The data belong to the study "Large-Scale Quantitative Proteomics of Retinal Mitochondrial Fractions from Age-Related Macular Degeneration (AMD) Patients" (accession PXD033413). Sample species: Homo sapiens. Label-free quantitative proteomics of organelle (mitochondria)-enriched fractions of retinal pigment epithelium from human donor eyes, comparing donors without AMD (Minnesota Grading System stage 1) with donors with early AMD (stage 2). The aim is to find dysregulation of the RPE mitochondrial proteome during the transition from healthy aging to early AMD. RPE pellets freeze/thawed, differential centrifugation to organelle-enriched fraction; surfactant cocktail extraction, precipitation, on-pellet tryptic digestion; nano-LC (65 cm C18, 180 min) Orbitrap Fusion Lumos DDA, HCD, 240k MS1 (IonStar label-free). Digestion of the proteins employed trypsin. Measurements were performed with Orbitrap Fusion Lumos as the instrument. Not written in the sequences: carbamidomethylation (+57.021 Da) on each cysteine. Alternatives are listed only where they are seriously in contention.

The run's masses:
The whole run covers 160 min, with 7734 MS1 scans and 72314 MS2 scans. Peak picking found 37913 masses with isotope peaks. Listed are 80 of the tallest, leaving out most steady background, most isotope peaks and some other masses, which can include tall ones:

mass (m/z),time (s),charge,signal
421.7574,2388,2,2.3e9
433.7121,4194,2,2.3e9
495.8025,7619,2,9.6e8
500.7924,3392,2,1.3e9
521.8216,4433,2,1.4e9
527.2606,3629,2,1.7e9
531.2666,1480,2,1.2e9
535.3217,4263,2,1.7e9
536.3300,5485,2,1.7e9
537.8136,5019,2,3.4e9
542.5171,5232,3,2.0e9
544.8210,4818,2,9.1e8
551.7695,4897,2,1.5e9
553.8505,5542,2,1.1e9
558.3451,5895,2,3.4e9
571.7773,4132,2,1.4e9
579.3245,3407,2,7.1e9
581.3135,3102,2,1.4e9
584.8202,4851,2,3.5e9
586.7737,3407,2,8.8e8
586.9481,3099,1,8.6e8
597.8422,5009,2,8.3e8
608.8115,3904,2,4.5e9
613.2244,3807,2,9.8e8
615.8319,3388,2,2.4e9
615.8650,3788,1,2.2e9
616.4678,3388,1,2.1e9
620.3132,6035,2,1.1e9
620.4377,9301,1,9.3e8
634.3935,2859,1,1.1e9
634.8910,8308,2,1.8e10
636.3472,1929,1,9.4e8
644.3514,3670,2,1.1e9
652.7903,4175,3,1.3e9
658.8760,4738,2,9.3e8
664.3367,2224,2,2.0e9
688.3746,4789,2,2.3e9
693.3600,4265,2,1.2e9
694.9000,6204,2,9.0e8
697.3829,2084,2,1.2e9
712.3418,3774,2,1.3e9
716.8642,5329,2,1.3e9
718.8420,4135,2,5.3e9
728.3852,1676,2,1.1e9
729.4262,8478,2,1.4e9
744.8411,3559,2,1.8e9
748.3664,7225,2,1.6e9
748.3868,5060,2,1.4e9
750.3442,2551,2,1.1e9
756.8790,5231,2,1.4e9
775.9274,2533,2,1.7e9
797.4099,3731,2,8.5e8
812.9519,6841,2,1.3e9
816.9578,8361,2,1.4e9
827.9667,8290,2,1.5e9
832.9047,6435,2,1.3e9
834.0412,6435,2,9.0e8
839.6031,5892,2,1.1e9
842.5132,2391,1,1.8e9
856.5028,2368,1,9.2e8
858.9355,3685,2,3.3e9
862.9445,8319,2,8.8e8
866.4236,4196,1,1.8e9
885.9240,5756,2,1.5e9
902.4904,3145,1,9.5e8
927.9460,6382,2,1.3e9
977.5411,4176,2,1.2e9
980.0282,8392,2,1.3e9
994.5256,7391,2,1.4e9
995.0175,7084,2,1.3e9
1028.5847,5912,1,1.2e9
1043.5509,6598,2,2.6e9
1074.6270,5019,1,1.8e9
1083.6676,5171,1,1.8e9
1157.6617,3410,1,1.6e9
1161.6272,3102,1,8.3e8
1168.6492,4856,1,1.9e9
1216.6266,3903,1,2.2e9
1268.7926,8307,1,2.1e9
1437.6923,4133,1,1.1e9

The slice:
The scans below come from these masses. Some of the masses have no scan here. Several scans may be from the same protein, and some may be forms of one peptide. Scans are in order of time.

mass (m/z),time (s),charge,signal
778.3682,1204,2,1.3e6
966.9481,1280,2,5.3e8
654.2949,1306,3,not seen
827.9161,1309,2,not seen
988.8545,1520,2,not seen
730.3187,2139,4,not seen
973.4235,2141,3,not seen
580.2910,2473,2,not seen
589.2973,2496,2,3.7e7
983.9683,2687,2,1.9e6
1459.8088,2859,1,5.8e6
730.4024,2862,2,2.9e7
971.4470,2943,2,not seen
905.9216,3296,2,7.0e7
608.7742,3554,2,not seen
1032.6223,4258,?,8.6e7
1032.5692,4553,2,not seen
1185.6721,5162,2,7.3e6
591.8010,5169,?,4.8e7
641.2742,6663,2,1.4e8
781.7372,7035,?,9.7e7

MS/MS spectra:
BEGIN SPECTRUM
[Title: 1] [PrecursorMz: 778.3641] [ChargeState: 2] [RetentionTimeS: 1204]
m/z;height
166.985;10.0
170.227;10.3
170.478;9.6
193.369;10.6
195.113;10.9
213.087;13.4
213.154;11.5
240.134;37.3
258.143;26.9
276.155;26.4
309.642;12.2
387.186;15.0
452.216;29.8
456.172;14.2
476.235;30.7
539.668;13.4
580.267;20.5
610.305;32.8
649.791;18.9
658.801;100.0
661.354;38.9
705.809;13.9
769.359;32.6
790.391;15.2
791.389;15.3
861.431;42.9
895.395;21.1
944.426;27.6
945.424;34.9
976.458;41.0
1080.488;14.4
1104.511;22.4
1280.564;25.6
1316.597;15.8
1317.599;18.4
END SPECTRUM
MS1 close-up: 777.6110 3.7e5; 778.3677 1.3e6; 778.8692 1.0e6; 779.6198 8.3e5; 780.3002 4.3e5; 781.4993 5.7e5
Suggested sequence: [-18.0106]-EKPDQDAEGKAEEK, probability 0.70; or none of these, probability 0.30
Protein: Brain acid soluble protein 1 (BASP1, P80723), if the peptide is right
Assigned peaks:
- 213.087: int(PD)
- 240.134: b(2)
- 258.143: y(2)-H2O
- 276.155: y(2)
- 387.186: y(3)-H2O
- 452.216: b(4)
- 456.172: int(PDQD)
- 476.235: y(4)
- 580.267: b(5)
- 649.791: y(12)-H2O²⁺
- 658.801: y(12)²⁺
- 661.354: y(6)
- 769.359: precursor-H2O²⁺
- 790.391: y(7)
- 791.389: y(7) iso1
- 861.431: y(8)
- 976.458: y(9)
- 1080.488: b(10)
- 1104.511: y(10)
- 1280.564: b(12)
- 1316.597: y(12)
- 1317.599: y(12) iso1

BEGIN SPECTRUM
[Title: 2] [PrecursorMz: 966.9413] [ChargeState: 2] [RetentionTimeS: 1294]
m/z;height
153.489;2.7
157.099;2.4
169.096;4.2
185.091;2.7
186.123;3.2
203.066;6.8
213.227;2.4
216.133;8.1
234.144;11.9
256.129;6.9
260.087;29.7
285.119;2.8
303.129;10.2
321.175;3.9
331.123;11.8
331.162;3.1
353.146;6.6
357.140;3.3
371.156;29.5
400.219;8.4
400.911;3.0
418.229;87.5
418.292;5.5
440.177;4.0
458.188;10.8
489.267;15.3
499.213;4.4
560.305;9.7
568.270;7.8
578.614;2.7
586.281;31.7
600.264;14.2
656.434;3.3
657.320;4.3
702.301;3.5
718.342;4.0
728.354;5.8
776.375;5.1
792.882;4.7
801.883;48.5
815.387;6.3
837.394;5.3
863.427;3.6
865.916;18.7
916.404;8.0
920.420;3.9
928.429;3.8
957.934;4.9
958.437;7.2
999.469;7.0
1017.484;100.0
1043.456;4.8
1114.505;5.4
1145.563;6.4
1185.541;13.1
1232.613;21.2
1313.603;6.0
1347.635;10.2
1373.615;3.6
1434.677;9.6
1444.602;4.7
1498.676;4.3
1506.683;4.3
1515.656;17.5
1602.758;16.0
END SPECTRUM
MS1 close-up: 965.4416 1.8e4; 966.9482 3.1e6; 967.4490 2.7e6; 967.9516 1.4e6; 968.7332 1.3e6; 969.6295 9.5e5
Suggested sequence: SDGAPASDSKPGSSEAAPSSK, probability 0.99
Protein: Brain acid soluble protein 1 (BASP1, P80723)
Assigned peaks:
- 169.096: int(AP)
- 185.091: int(PS)
- 203.066: b(2)
- 216.133: y(2)-H2O
- 234.144: y(2)
- 256.129: int(PAS)
- 260.087: b(3)
- 303.129: a(4)
- 321.175: y(3)
- 331.123: b(4)
- 331.162: int(DSK)
- 371.156: int(PASD)
- 400.219: y(4)-H2O
- 418.229: y(4)
- 458.188: int(PASDS)
- 489.267: y(5)
- 499.213: b(6)
- 560.305: y(6)
- 586.281: int(PASDSK)
- 776.375: y(8)
- 792.882: y(17)-H2O²⁺
- 801.883: y(17)²⁺
- 837.394: y(18)²⁺
- 865.916: y(19)²⁺
- 916.404: b(10)
- 920.420: y(10)
- 957.934: precursor-H2O²⁺
- 958.437: precursor-NH3²⁺
- 999.469: y(11)-H2O
- 1017.484: y(11)
- 1145.563: y(12)
- 1232.613: y(13)
- 1347.635: y(14)
- 1434.677: y(15)
- 1444.602: b(16)
- 1515.656: b(17)
- 1602.758: y(17)

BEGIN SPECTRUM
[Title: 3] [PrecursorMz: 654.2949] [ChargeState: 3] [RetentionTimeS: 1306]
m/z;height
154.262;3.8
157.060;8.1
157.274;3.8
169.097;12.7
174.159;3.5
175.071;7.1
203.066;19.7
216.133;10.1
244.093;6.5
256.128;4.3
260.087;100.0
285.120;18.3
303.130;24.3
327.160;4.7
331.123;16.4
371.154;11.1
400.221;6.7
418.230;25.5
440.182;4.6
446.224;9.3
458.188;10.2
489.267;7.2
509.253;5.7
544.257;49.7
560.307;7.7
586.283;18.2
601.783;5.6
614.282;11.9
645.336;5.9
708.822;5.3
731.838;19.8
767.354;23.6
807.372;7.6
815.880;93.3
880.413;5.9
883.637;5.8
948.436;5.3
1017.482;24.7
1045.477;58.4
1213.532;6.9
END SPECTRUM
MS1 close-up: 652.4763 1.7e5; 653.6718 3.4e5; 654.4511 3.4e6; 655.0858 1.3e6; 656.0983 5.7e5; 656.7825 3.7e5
Suggested sequence: SDGAPASDSKPGS[+27.9949]SEAAPSSK, probability 0.35; or SDGAPASDSKPGSS[+27.9949]EAAPSSK, probability 0.35; or SDGAPAS[+27.9949]DSKPGSSEAAPSSK, probability 0.05; or SDGAPASDS[+27.9949]KPGSSEAAPSSK, probability 0.05
The peaks do not settle the modification site.
Protein: Brain acid soluble protein 1 (BASP1, P80723)
Assigned peaks (best match):
- 169.097: int(AP)
- 175.071: a(2)
- 203.066: b(2)
- 216.133: y(2)-H2O
- 244.093: int(DGA)
- 256.128: int(PAS)
- 260.087: b(3)
- 303.130: a(4)
- 331.123: b(4)
- 371.154: int(PASD)
- 400.221: y(4)-H2O
- 418.230: y(4)
- 458.188: int(PASDS)
- 489.267: y(5)
- 560.307: y(6)
- 586.283: int(PASDSK)
- 731.838: y(15)²⁺
- 767.354: y(16)²⁺
- 807.372: y(17)-NH3²⁺
- 815.880: y(17)²⁺
- 948.436: y(10)
- 1045.477: y(11)

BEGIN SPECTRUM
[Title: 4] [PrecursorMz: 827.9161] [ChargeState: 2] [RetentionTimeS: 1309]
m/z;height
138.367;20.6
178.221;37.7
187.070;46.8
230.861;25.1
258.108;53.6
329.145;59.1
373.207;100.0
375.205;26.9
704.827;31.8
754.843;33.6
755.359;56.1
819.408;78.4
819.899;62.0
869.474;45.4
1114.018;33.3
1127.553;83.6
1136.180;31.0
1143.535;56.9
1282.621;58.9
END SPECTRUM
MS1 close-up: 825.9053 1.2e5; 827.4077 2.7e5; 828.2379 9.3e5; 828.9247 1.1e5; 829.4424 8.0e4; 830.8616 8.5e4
Suggested sequence: DAAAAKEEAPKAEPEK, probability 0.90
Protein: Brain acid soluble protein 1 (BASP1, P80723)
Assigned peaks:
- 187.070: b(2)
- 258.108: b(3)
- 329.145: b(4)
- 373.207: y(3)
- 819.408: precursor-NH3²⁺
- 869.474: y(8)
- 1127.553: y(10)
- 1282.621: b(13)

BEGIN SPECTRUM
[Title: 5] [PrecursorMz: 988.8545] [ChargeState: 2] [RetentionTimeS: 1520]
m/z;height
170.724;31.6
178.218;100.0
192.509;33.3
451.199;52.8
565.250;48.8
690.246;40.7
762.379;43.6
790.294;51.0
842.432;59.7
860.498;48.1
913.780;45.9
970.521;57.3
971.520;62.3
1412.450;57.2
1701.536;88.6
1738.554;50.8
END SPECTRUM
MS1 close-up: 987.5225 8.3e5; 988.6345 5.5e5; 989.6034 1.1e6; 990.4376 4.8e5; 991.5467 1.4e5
Suggested sequence: WRCDGDTDCMDSSDEK, probability 0.60; or none of these, probability 0.40
Protein: Prolow-density lipoprotein receptor-related protein 1 (LRP1, Q07954), if the peptide is right
Assigned peaks:
- 565.250: y(5)
- 790.294: b(6)
- 1412.450: b(11)
- 1701.536: b(14)

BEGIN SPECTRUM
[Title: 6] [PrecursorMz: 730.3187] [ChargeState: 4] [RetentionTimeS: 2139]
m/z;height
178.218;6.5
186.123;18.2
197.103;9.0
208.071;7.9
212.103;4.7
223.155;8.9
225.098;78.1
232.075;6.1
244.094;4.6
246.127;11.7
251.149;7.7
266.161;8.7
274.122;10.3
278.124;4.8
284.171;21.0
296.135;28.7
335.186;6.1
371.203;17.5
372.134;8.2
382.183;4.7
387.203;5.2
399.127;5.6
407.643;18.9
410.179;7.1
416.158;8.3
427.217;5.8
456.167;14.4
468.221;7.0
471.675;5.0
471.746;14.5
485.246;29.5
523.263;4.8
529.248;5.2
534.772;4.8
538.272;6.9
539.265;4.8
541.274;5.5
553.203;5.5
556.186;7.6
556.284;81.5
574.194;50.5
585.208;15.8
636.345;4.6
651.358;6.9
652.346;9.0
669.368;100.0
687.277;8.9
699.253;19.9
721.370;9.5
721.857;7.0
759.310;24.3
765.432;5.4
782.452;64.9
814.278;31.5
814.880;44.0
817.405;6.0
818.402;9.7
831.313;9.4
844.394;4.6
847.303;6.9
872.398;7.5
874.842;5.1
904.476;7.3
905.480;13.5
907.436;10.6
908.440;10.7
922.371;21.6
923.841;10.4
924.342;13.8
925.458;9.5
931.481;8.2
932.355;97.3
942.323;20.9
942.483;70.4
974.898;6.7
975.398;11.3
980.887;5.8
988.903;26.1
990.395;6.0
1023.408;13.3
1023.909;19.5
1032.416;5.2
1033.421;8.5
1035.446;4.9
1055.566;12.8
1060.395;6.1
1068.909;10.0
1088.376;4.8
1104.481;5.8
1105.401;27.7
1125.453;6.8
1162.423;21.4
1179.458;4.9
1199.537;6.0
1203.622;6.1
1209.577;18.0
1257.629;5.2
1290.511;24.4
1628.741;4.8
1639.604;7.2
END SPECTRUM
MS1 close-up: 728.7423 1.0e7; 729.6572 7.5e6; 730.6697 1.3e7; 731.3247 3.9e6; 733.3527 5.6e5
Suggested sequence: SHACENDQYGKPGGCSDICLLANSHK, probability 0.99
Protein: Prolow-density lipoprotein receptor-related protein 1 (LRP1, Q07954)
Assigned peaks:
- 186.123: int(GK)
- 197.103: a(2)
- 212.103: int(PGG)
- 225.098: b(2)
- 232.075: int(AC)
- 244.094: int(EN)
- 246.127: int(IC-CO)
- 266.161: y(2)-H2O
- 274.122: int(IC)
- 278.124: b(3)-H2O
- 284.171: y(2)
- 296.135: b(3)
- 335.186: y(6)²⁺
- 371.203: y(3)
- 372.134: int(PGGC)
- 387.203: int(ICL)
- 399.127: b(7)-NH3²⁺
- 407.643: b(7)²⁺
- 410.179: int(ANSH)
- 456.167: b(4)
- 468.221: y(4)-NH3
- 471.675: b(8)²⁺
- 471.746: y(8)²⁺
- 485.246: y(4)
- 538.272: y(5)-H2O
- 553.203: b(9)²⁺
- 556.284: y(5)
- 574.194: int(PGGCSD)
- 585.208: b(5)
- 651.358: y(6)-H2O
- 652.346: y(6)-NH3
- 669.368: y(6)
- 699.253: b(6)
- 765.432: y(7)-NH3
- 782.452: y(7)
- 814.278: b(7)
- 814.880: y(15)²⁺
- 874.842: b(16)²⁺
- 907.436: y(17)²⁺
- 923.841: b(17)-NH3²⁺
- 924.342: b(17)-NH3²⁺ iso1
- 925.458: y(8)-NH3
- 932.355: b(17)²⁺
- 942.483: y(8)
- 988.903: b(18)²⁺
- 1055.566: y(9)
- 1060.395: b(19)-NH3²⁺
- 1068.909: b(19)²⁺
- 1088.376: b(9)-NH3
- 1105.401: b(9)
- 1125.453: b(20)²⁺
- 1162.423: b(10)
- 1257.629: y(11)
- 1290.511: b(11)
- 1628.741: y(15)

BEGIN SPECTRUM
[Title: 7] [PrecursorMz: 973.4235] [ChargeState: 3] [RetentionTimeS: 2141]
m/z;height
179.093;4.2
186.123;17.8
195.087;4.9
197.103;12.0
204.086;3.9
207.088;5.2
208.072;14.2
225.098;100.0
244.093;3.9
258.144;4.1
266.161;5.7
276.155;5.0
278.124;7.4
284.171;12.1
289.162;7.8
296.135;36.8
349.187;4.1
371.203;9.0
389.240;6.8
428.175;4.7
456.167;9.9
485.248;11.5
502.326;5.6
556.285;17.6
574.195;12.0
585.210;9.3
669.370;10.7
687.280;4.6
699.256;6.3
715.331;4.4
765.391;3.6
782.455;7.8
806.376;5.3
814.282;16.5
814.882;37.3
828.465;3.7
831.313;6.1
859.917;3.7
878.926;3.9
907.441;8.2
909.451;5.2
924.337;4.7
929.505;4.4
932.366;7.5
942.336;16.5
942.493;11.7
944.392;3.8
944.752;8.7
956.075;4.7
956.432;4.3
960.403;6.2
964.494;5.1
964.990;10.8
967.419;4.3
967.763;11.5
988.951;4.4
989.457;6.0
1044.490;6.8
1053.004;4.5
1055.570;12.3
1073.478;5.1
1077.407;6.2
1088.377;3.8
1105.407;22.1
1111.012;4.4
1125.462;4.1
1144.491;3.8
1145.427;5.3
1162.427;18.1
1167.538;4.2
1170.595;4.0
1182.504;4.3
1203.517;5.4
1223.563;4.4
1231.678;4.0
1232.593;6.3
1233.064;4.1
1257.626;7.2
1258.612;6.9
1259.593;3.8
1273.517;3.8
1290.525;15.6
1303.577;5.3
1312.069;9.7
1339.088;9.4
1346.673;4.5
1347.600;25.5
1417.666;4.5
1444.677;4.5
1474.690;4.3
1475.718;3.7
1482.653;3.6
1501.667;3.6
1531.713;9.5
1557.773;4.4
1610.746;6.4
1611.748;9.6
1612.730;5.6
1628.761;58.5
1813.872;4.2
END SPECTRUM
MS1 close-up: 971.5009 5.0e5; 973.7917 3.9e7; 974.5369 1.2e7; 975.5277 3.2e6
The same neutral mass as scan 6, at another charge and at about the same time. Recurring here: scan 6's y(6), y(7), y(8), y(9), y(11), y(15), y(15)²⁺ and y(17)²⁺.
Suggested sequence: SHACENDQYGKPGGCSDICLLANSHK, probability 0.99
Protein: Prolow-density lipoprotein receptor-related protein 1 (LRP1, Q07954)
Assigned peaks:
- 186.123: int(GK)
- 197.103: a(2)
- 207.088: b(2)-H2O
- 225.098: b(2)
- 244.093: int(EN)
- 266.161: y(2)-H2O
- 278.124: b(3)-H2O
- 284.171: y(2)
- 296.135: b(3)
- 349.187: int(YGK)
- 371.203: y(3)
- 428.175: a(4)
- 456.167: b(4)
- 485.248: y(4)
- 556.285: y(5)
- 574.195: int(PGGCSD)
- 585.210: b(5)
- 669.370: y(6)
- 699.256: b(6)
- 782.455: y(7)
- 806.376: y(15)-NH3²⁺
- 814.282: b(7)
- 814.882: y(15)²⁺
- 831.313: b(15)²⁺
- 878.926: y(16)²⁺
- 907.441: y(17)²⁺
- 924.337: b(8)-H2O
- 932.366: b(17)²⁺
- 942.336: b(8)
- 942.493: y(8)
- 967.419: precursor-H2O³⁺
- 967.763: precursor-NH3³⁺
- 1044.490: y(19)-NH3²⁺
- 1053.004: y(19)²⁺
- 1055.570: y(9)
- 1077.407: a(9)
- 1088.377: b(9)-NH3
- 1105.407: b(9)
- 1125.462: b(20)²⁺
- 1162.427: b(10)
- 1167.538: y(21)²⁺
- 1170.595: y(10)
- 1223.563: y(22)-NH3²⁺
- 1257.626: y(11)
- 1290.525: b(11)
- 1303.577: y(23)-NH3²⁺
- 1312.069: y(23)²⁺
- 1339.088: y(24)-NH3²⁺
- 1347.600: y(24)²⁺
- 1417.666: y(12)
- 1474.690: y(13)
- 1531.713: y(14)
- 1610.746: y(15)-H2O
- 1611.748: y(15)-NH3
- 1628.761: y(15)
- 1813.872: y(17)

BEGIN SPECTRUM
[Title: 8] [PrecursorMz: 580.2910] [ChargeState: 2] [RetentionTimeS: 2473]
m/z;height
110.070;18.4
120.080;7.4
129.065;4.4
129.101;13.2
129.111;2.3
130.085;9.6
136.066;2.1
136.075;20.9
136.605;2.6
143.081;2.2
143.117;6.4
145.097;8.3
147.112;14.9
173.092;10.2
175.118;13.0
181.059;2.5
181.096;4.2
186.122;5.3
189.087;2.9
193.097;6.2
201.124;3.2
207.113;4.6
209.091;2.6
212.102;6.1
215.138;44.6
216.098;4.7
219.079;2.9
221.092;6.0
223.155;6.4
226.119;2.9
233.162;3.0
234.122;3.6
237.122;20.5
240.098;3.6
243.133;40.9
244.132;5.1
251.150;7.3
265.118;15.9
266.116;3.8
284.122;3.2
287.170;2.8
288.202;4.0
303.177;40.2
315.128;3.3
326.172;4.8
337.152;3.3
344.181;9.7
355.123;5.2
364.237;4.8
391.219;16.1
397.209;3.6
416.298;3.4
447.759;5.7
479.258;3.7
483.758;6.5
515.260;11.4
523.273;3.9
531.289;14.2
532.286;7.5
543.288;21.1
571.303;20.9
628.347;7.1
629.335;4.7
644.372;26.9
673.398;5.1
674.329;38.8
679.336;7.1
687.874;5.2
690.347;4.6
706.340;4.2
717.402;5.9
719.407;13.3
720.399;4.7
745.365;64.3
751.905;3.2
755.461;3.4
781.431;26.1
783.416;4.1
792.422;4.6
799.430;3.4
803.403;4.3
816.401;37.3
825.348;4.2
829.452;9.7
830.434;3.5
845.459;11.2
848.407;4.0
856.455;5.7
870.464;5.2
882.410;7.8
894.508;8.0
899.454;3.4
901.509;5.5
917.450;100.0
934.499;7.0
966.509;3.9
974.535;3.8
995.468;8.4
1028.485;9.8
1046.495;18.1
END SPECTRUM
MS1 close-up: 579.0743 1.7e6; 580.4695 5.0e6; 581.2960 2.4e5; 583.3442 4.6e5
Suggested sequence: IETAAMD[-18.0106]GTLR, probability 0.65; or IETAAMDGT[-18.0106]LR, probability 0.20
The peaks do not settle the modification site.
Protein: Prolow-density lipoprotein receptor-related protein 1 (LRP1, Q07954)
Assigned peaks (best match):
- 175.118: y(1)
- 215.138: a(2)
- 243.133: b(2)
- 288.202: y(2)
- 326.172: b(3)-H2O
- 344.181: b(3)
- 397.209: b(4)-H2O
- 543.288: y(5)
- 674.329: y(6)
- 745.365: y(7)
- 816.401: y(8)
- 917.450: y(9)
- 1028.485: y(10)-H2O
- 1046.495: y(10)

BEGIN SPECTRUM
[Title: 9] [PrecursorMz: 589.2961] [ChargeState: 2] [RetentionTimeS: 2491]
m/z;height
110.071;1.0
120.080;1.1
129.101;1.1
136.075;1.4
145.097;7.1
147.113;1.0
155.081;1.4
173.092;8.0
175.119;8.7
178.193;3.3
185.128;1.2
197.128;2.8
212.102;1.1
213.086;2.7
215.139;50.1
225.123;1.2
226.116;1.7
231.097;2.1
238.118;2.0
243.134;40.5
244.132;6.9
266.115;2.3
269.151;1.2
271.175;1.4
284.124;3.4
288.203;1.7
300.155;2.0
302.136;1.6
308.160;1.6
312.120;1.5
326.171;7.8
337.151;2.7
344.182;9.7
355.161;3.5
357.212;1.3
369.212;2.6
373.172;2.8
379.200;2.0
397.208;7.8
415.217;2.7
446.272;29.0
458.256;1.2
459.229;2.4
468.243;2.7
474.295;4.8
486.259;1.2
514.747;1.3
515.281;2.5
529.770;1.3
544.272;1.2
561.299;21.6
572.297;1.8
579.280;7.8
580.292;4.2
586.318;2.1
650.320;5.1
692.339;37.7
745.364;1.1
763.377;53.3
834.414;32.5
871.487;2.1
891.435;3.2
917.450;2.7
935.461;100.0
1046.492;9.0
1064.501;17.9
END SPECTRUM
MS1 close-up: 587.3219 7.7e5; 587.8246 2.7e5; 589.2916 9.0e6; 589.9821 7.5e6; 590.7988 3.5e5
Suggested sequence: IETAAMDGTLR, probability 0.99
Protein: Prolow-density lipoprotein receptor-related protein 1 (LRP1, Q07954)
Assigned peaks:
- 145.097: int(TA-CO)
- 155.081: int(TA-H2O)
- 173.092: int(TA)
- 175.119: y(1)
- 213.086: int(ET-H2O)
- 215.139: a(2)
- 225.123: b(2)-H2O
- 231.097: int(ET)
- 243.134: b(2)
- 271.175: y(2)-NH3
- 284.124: int(ETA-H2O)
- 288.203: y(2)
- 302.136: int(ETA)
- 326.171: b(3)-H2O
- 344.182: b(3)
- 373.172: int(ETAA)
- 397.208: b(4)-H2O
- 415.217: b(4)
- 446.272: y(4)
- 459.229: y(9)-H2O²⁺
- 486.259: b(5)
- 544.272: y(5)-NH3
- 561.299: y(5)
- 580.292: precursor-H2O²⁺
- 692.339: y(6)
- 745.364: y(7)-H2O
- 763.377: y(7)
- 834.414: y(8)
- 917.450: y(9)-H2O
- 935.461: y(9)
- 1046.492: y(10)-H2O
- 1064.501: y(10)

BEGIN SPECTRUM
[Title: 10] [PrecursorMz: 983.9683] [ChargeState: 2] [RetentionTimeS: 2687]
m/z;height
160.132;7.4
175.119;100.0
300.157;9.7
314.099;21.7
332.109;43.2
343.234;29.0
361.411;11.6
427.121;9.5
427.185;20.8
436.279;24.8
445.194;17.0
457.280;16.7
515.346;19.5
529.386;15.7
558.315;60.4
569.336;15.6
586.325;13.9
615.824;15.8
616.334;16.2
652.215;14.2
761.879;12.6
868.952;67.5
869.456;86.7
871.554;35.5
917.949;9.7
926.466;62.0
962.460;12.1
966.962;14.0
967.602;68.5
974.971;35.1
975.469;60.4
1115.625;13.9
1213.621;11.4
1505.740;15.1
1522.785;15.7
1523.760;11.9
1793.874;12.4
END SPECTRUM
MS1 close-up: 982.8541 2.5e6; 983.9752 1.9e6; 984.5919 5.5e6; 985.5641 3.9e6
Suggested sequence: DDTIYEDEDVKEAIRR, probability 0.99
Protein: Cytochrome b-c1 complex subunit 7 (UQCRB, P14927)
Assigned peaks:
- 175.119: y(1)
- 314.099: b(3)-H2O
- 332.109: b(3)
- 427.185: b(4)-H2O
- 445.194: b(4)
- 515.346: y(4)
- 558.315: y(9)²⁺
- 615.824: y(10)²⁺
- 761.879: y(12)²⁺
- 868.952: y(14)²⁺
- 869.456: y(14)²⁺ iso1
- 871.554: y(7)
- 917.949: y(15)-NH3²⁺
- 926.466: y(15)²⁺
- 974.971: precursor-H2O²⁺
- 975.469: precursor-NH3²⁺
- 1115.625: y(9)
- 1213.621: y(10)-NH3
- 1505.740: y(12)-NH3
- 1522.785: y(12)

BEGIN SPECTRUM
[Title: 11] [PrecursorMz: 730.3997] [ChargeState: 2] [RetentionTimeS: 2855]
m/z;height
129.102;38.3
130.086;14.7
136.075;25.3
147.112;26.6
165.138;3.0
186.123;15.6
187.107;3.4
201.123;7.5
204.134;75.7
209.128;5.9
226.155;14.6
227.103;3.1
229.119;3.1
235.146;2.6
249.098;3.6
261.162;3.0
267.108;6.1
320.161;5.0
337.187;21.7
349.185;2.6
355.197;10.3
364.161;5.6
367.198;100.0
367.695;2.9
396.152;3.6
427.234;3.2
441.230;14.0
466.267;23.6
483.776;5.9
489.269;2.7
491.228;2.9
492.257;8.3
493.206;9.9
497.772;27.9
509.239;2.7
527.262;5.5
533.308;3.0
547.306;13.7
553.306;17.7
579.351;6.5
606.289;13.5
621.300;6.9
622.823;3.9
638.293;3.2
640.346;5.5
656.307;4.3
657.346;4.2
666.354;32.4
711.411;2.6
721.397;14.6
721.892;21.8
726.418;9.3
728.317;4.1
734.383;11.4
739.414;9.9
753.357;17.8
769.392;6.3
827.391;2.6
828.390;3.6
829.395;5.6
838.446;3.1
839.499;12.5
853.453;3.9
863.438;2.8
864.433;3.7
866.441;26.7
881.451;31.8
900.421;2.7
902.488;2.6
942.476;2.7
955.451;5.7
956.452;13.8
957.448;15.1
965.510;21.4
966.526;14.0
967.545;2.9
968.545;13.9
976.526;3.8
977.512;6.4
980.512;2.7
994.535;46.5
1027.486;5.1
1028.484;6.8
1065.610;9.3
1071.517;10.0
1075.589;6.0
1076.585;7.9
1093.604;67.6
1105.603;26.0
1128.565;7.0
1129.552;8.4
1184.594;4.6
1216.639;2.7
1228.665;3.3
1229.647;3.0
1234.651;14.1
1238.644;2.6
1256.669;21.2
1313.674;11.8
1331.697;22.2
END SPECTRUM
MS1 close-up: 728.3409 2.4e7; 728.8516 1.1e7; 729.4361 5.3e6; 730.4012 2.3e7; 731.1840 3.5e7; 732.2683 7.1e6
Suggested sequence: KPEHELFLVYGK, probability 0.99
Protein: Prolow-density lipoprotein receptor-related protein 1 (LRP1, Q07954)
Assigned peaks:
- 129.102: y(1)-H2O
- 130.086: y(1)-NH3
- 136.075: imm(Y)
- 147.112: y(1)
- 186.123: y(2)-H2O
- 187.107: y(2)-NH3
- 204.134: y(2)
- 209.128: b(2)-NH3
- 226.155: b(2)
- 227.103: int(PE)
- 249.098: int(EH-H2O)
- 261.162: int(LF)
- 267.108: int(EH)
- 320.161: int(VYG)
- 337.187: b(3)-H2O
- 349.185: y(3)-H2O
- 355.197: b(3)
- 364.161: int(PEH)
- 367.198: y(3)
- 367.695: b(6)²⁺
- 396.152: int(EHE)
- 441.230: b(7)²⁺
- 466.267: y(4)
- 492.257: b(4)
- 493.206: int(PEHE)
- 497.772: b(8)²⁺
- 509.239: int(EHEL)
- 527.262: int(HELF)
- 547.306: b(9)²⁺
- 553.306: y(9)²⁺
- 579.351: y(5)
- 606.289: int(PEHEL)
- 621.300: b(5)
- 657.346: b(11)²⁺
- 666.354: y(11)²⁺
- 721.397: precursor-H2O²⁺
- 721.892: precursor-NH3²⁺
- 726.418: y(6)
- 734.383: b(6)
- 753.357: int(PEHELF)
- 839.499: y(7)
- 853.453: a(7)
- 863.438: b(7)-H2O
- 881.451: b(7)
- 968.545: y(8)
- 976.526: b(8)-H2O
- 977.512: b(8)-NH3
- 994.535: b(8)
- 1065.610: a(9)
- 1075.589: b(9)-H2O
- 1076.585: b(9)-NH3
- 1093.604: b(9)
- 1105.603: y(9)
- 1216.639: y(10)-H2O
- 1228.665: a(10)
- 1234.651: y(10)
- 1256.669: b(10)
- 1331.697: y(11)

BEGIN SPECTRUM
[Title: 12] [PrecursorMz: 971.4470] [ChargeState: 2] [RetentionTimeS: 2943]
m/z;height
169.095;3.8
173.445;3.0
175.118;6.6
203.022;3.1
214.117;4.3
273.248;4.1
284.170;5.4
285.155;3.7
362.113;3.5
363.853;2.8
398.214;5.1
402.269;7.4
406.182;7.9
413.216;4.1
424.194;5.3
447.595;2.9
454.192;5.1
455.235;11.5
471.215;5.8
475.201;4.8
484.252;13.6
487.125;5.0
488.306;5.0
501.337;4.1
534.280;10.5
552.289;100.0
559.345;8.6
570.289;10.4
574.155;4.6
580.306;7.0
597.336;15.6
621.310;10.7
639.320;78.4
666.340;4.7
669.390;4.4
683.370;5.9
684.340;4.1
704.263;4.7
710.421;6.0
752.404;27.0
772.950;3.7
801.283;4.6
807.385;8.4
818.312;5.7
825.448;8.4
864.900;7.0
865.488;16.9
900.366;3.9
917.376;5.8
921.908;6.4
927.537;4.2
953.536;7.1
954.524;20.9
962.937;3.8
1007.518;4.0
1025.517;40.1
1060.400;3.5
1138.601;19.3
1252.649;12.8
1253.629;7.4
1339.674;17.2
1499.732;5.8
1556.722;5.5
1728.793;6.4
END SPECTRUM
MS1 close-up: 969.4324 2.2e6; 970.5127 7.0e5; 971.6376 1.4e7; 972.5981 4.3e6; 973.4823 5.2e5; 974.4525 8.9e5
Suggested sequence: VNN[+0.9840]GGCSNLCLLSPGGGHK, probability 0.98
Protein: Prolow-density lipoprotein receptor-related protein 1 (LRP1, Q07954)
Assigned peaks:
- 214.117: b(2)
- 284.170: y(2)
- 362.113: int(CSN)
- 398.214: y(4)
- 406.182: int(PGGGH)
- 455.235: y(5)
- 552.289: y(6)
- 621.310: y(7)-H2O
- 639.320: y(7)
- 752.404: y(8)
- 807.385: y(16)²⁺
- 864.900: y(17)²⁺
- 865.488: y(9)
- 917.376: b(9)
- 921.908: y(18)²⁺
- 962.937: precursor-NH3²⁺
- 1007.518: y(10)-H2O
- 1025.517: y(10)
- 1138.601: y(11)
- 1252.649: y(12)
- 1339.674: y(13)
- 1556.722: y(15)
- 1728.793: y(17)

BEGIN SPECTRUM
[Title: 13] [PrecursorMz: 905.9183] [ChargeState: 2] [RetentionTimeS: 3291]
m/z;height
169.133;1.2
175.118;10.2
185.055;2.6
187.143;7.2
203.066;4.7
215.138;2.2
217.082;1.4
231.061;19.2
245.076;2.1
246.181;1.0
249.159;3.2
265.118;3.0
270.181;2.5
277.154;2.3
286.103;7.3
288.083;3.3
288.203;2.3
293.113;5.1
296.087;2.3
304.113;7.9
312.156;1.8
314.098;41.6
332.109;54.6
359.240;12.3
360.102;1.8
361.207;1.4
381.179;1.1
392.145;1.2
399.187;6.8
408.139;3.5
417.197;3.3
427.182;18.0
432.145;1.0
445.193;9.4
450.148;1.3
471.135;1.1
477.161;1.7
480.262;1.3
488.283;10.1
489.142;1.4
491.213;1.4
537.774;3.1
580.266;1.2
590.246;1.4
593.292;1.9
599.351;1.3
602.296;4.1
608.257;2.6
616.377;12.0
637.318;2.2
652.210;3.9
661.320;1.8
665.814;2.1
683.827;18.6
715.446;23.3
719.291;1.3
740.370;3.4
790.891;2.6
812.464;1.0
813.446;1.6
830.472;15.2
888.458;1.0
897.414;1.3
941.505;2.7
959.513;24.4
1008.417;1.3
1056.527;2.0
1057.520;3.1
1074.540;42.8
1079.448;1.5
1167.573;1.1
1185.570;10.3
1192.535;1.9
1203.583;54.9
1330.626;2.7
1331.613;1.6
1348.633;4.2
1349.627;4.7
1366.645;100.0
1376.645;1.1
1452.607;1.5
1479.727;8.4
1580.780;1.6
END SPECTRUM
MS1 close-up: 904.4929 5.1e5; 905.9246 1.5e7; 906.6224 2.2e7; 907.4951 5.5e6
Compared with scan 10, the neutral mass is about 156.10 Da lighter. The peaks in common include that scan's b(3), b(4) and y(1). Moved by the same mass, divided by the ion's charge: scan 10's y(4) to 359.240 (y(3) here), y(7) to 715.446 (y(6) here), y(9) to 959.513 (y(8) here), y(9)²⁺ to 480.262 (y(8)²⁺ here), y(10)²⁺ to 537.774 (y(9)²⁺ here).
Suggested sequence: DDTIYEDEDVKEAIR, probability 0.99
Protein: Cytochrome b-c1 complex subunit 7 (UQCRB, P14927)
Assigned peaks:
- 175.118: y(1)
- 187.143: int(TI-CO)
- 203.066: a(2)
- 215.138: int(TI)
- 217.082: int(DT)
- 231.061: b(2)
- 245.076: int(ED)
- 249.159: int(IY-CO)
- 265.118: int(YE-CO)
- 277.154: int(IY)
- 288.203: y(2)
- 293.113: int(YE)
- 304.113: a(3)
- 314.098: b(3)-H2O
- 332.109: b(3)
- 359.240: y(3)
- 360.102: int(DED)
- 408.139: int(YED)
- 417.197: a(4)
- 427.182: b(4)-H2O
- 445.193: b(4)
- 480.262: y(8)²⁺
- 488.283: y(4)
- 489.142: int(EDED)
- 537.774: y(9)²⁺
- 590.246: b(5)-H2O
- 593.292: y(10)-H2O²⁺
- 599.351: y(5)-NH3
- 602.296: y(10)²⁺
- 608.257: b(5)
- 616.377: y(5)
- 683.827: y(11)²⁺
- 715.446: y(6)
- 719.291: b(6)-H2O
- 740.370: y(12)²⁺
- 790.891: y(13)²⁺
- 812.464: y(7)-H2O
- 813.446: y(7)-NH3
- 830.472: y(7)
- 897.414: precursor-NH3²⁺
- 941.505: y(8)-H2O
- 959.513: y(8)
- 1056.527: y(9)-H2O
- 1057.520: y(9)-NH3
- 1074.540: y(9)
- 1185.570: y(10)-H2O
- 1203.583: y(10)
- 1348.633: y(11)-H2O
- 1349.627: y(11)-NH3
- 1366.645: y(11)
- 1452.607: b(12)
- 1479.727: y(12)
- 1580.780: y(13)

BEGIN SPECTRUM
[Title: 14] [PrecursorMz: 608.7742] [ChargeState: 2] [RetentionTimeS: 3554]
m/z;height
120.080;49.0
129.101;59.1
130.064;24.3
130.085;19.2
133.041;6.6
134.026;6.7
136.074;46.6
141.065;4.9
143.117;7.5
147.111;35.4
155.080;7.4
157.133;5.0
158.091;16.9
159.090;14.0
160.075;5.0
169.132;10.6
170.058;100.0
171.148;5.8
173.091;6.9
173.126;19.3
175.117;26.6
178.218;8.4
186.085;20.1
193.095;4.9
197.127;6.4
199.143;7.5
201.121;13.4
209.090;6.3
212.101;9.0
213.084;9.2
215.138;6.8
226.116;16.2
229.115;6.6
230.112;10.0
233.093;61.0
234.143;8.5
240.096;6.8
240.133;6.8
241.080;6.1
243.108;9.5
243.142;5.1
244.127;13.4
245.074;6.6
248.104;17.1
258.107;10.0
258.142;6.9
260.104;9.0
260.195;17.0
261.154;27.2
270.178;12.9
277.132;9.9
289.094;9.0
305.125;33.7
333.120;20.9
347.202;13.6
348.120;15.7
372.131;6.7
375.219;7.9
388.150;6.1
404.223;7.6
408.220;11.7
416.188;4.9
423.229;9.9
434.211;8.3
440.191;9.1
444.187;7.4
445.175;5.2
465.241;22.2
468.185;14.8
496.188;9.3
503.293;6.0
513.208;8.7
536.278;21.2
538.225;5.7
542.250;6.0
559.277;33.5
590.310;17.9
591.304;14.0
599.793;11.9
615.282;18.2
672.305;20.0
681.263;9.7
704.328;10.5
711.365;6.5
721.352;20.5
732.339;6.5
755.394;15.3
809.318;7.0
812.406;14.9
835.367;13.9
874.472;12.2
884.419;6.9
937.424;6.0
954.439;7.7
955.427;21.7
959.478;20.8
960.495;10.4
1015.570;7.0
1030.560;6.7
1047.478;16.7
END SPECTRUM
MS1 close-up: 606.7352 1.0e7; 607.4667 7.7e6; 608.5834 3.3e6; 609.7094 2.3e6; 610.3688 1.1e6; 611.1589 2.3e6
Suggested sequence: unidentified

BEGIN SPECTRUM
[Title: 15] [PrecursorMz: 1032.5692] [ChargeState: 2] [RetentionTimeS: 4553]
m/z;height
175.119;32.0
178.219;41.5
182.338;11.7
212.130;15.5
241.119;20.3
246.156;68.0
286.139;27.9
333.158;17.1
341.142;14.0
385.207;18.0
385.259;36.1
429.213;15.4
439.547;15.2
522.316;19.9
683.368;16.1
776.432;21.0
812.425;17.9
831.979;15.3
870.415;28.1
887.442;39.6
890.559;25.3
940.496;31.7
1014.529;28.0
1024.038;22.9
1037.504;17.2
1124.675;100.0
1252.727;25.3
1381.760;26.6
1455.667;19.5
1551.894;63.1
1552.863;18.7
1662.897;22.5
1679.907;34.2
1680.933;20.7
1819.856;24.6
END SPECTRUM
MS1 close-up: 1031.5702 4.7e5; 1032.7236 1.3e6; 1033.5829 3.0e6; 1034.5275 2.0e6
Suggested sequence: N[+0.9840]AVVQGLEQPHGLVVHPLR, probability 0.95
Protein: Prolow-density lipoprotein receptor-related protein 1 (LRP1, Q07954)
Assigned peaks:
- 175.119: y(1)
- 286.139: b(3)
- 385.207: b(4)
- 385.259: y(3)
- 522.316: y(4)
- 683.368: b(7)
- 776.432: y(14)²⁺
- 812.425: b(8)
- 890.559: y(8)
- 1024.038: precursor-NH3²⁺
- 1124.675: y(10)
- 1252.727: y(11)
- 1381.760: y(12)
- 1551.894: y(14)
- 1662.897: y(15)-NH3
- 1679.907: b(16)

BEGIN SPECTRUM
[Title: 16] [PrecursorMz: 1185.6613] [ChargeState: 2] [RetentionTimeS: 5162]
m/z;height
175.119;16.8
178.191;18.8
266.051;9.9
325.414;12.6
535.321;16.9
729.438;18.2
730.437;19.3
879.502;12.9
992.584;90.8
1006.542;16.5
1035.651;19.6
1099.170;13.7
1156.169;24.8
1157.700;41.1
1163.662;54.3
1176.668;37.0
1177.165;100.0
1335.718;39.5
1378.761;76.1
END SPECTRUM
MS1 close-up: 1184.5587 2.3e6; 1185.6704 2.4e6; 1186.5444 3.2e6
Suggested sequence: TLLISTLHRPMDLHVFHALR, probability 0.90
Protein: Prolow-density lipoprotein receptor-related protein 1 (LRP1, Q07954)
Assigned peaks:
- 175.119: y(1)
- 879.502: y(7)
- 992.584: y(8)
- 1006.542: b(17)²⁺
- 1035.651: b(9)
- 1176.668: precursor-H2O²⁺
- 1177.165: precursor-NH3²⁺
- 1335.718: y(11)
- 1378.761: b(12)

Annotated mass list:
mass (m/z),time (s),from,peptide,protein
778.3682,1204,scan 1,[-18.0106]-EKPDQDAEGKAEEK (uncertain),"BASP1, if the peptide is right"
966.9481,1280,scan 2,SDGAPASDSKPGSSEAAPSSK,BASP1
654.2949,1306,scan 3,SDGAPASDSKPGS[+27.9949]SEAAPSSK (site uncertain),BASP1
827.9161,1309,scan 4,DAAAAKEEAPKAEPEK,BASP1
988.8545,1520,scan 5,WRCDGDTDCMDSSDEK (uncertain),"LRP1, if the peptide is right"
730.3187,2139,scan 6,SHACENDQYGKPGGCSDICLLANSHK,LRP1
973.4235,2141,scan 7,SHACENDQYGKPGGCSDICLLANSHK,LRP1
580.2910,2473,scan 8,IETAAMD[-18.0106]GTLR (site uncertain),LRP1
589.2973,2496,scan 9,IETAAMDGTLR,LRP1
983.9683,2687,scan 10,DDTIYEDEDVKEAIRR,UQCRB
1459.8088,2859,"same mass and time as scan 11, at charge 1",KPEHELFLVYGK,LRP1
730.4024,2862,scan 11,KPEHELFLVYGK,LRP1
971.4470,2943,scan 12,VNN[+0.9840]GGCSNLCLLSPGGGHK,LRP1
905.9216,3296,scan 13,DDTIYEDEDVKEAIR,UQCRB
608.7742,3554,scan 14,not assigned,-
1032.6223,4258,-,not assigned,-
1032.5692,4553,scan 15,N[+0.9840]AVVQGLEQPHGLVVHPLR,LRP1
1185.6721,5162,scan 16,TLLISTLHRPMDLHVFHALR,LRP1
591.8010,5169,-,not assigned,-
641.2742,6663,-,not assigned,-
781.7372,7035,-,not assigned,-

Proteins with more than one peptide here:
- Scans 2, 3 and 4: 2 peptides of Brain acid soluble protein 1 (BASP1, P80723). These scans cover residues 74-89 and 164-184 of its 227 residues. Scan 1 may belong here too.
- Scans 6, 7, 8, 9, 11, 12, 15 and 16: 6 peptides of Prolow-density lipoprotein receptor-related protein 1 (LRP1, Q07954). These scans cover residues 475-500, 521-532, 1695-1713, 3266-3285, 3296-3314 and 4026-4036 of its 4544 residues. Scan 5 may belong here too.
- Scans 10 and 13: 2 peptides of Cytochrome b-c1 complex subunit 7 (UQCRB, P14927). These scans cover residues 35-50 of its 111 residues.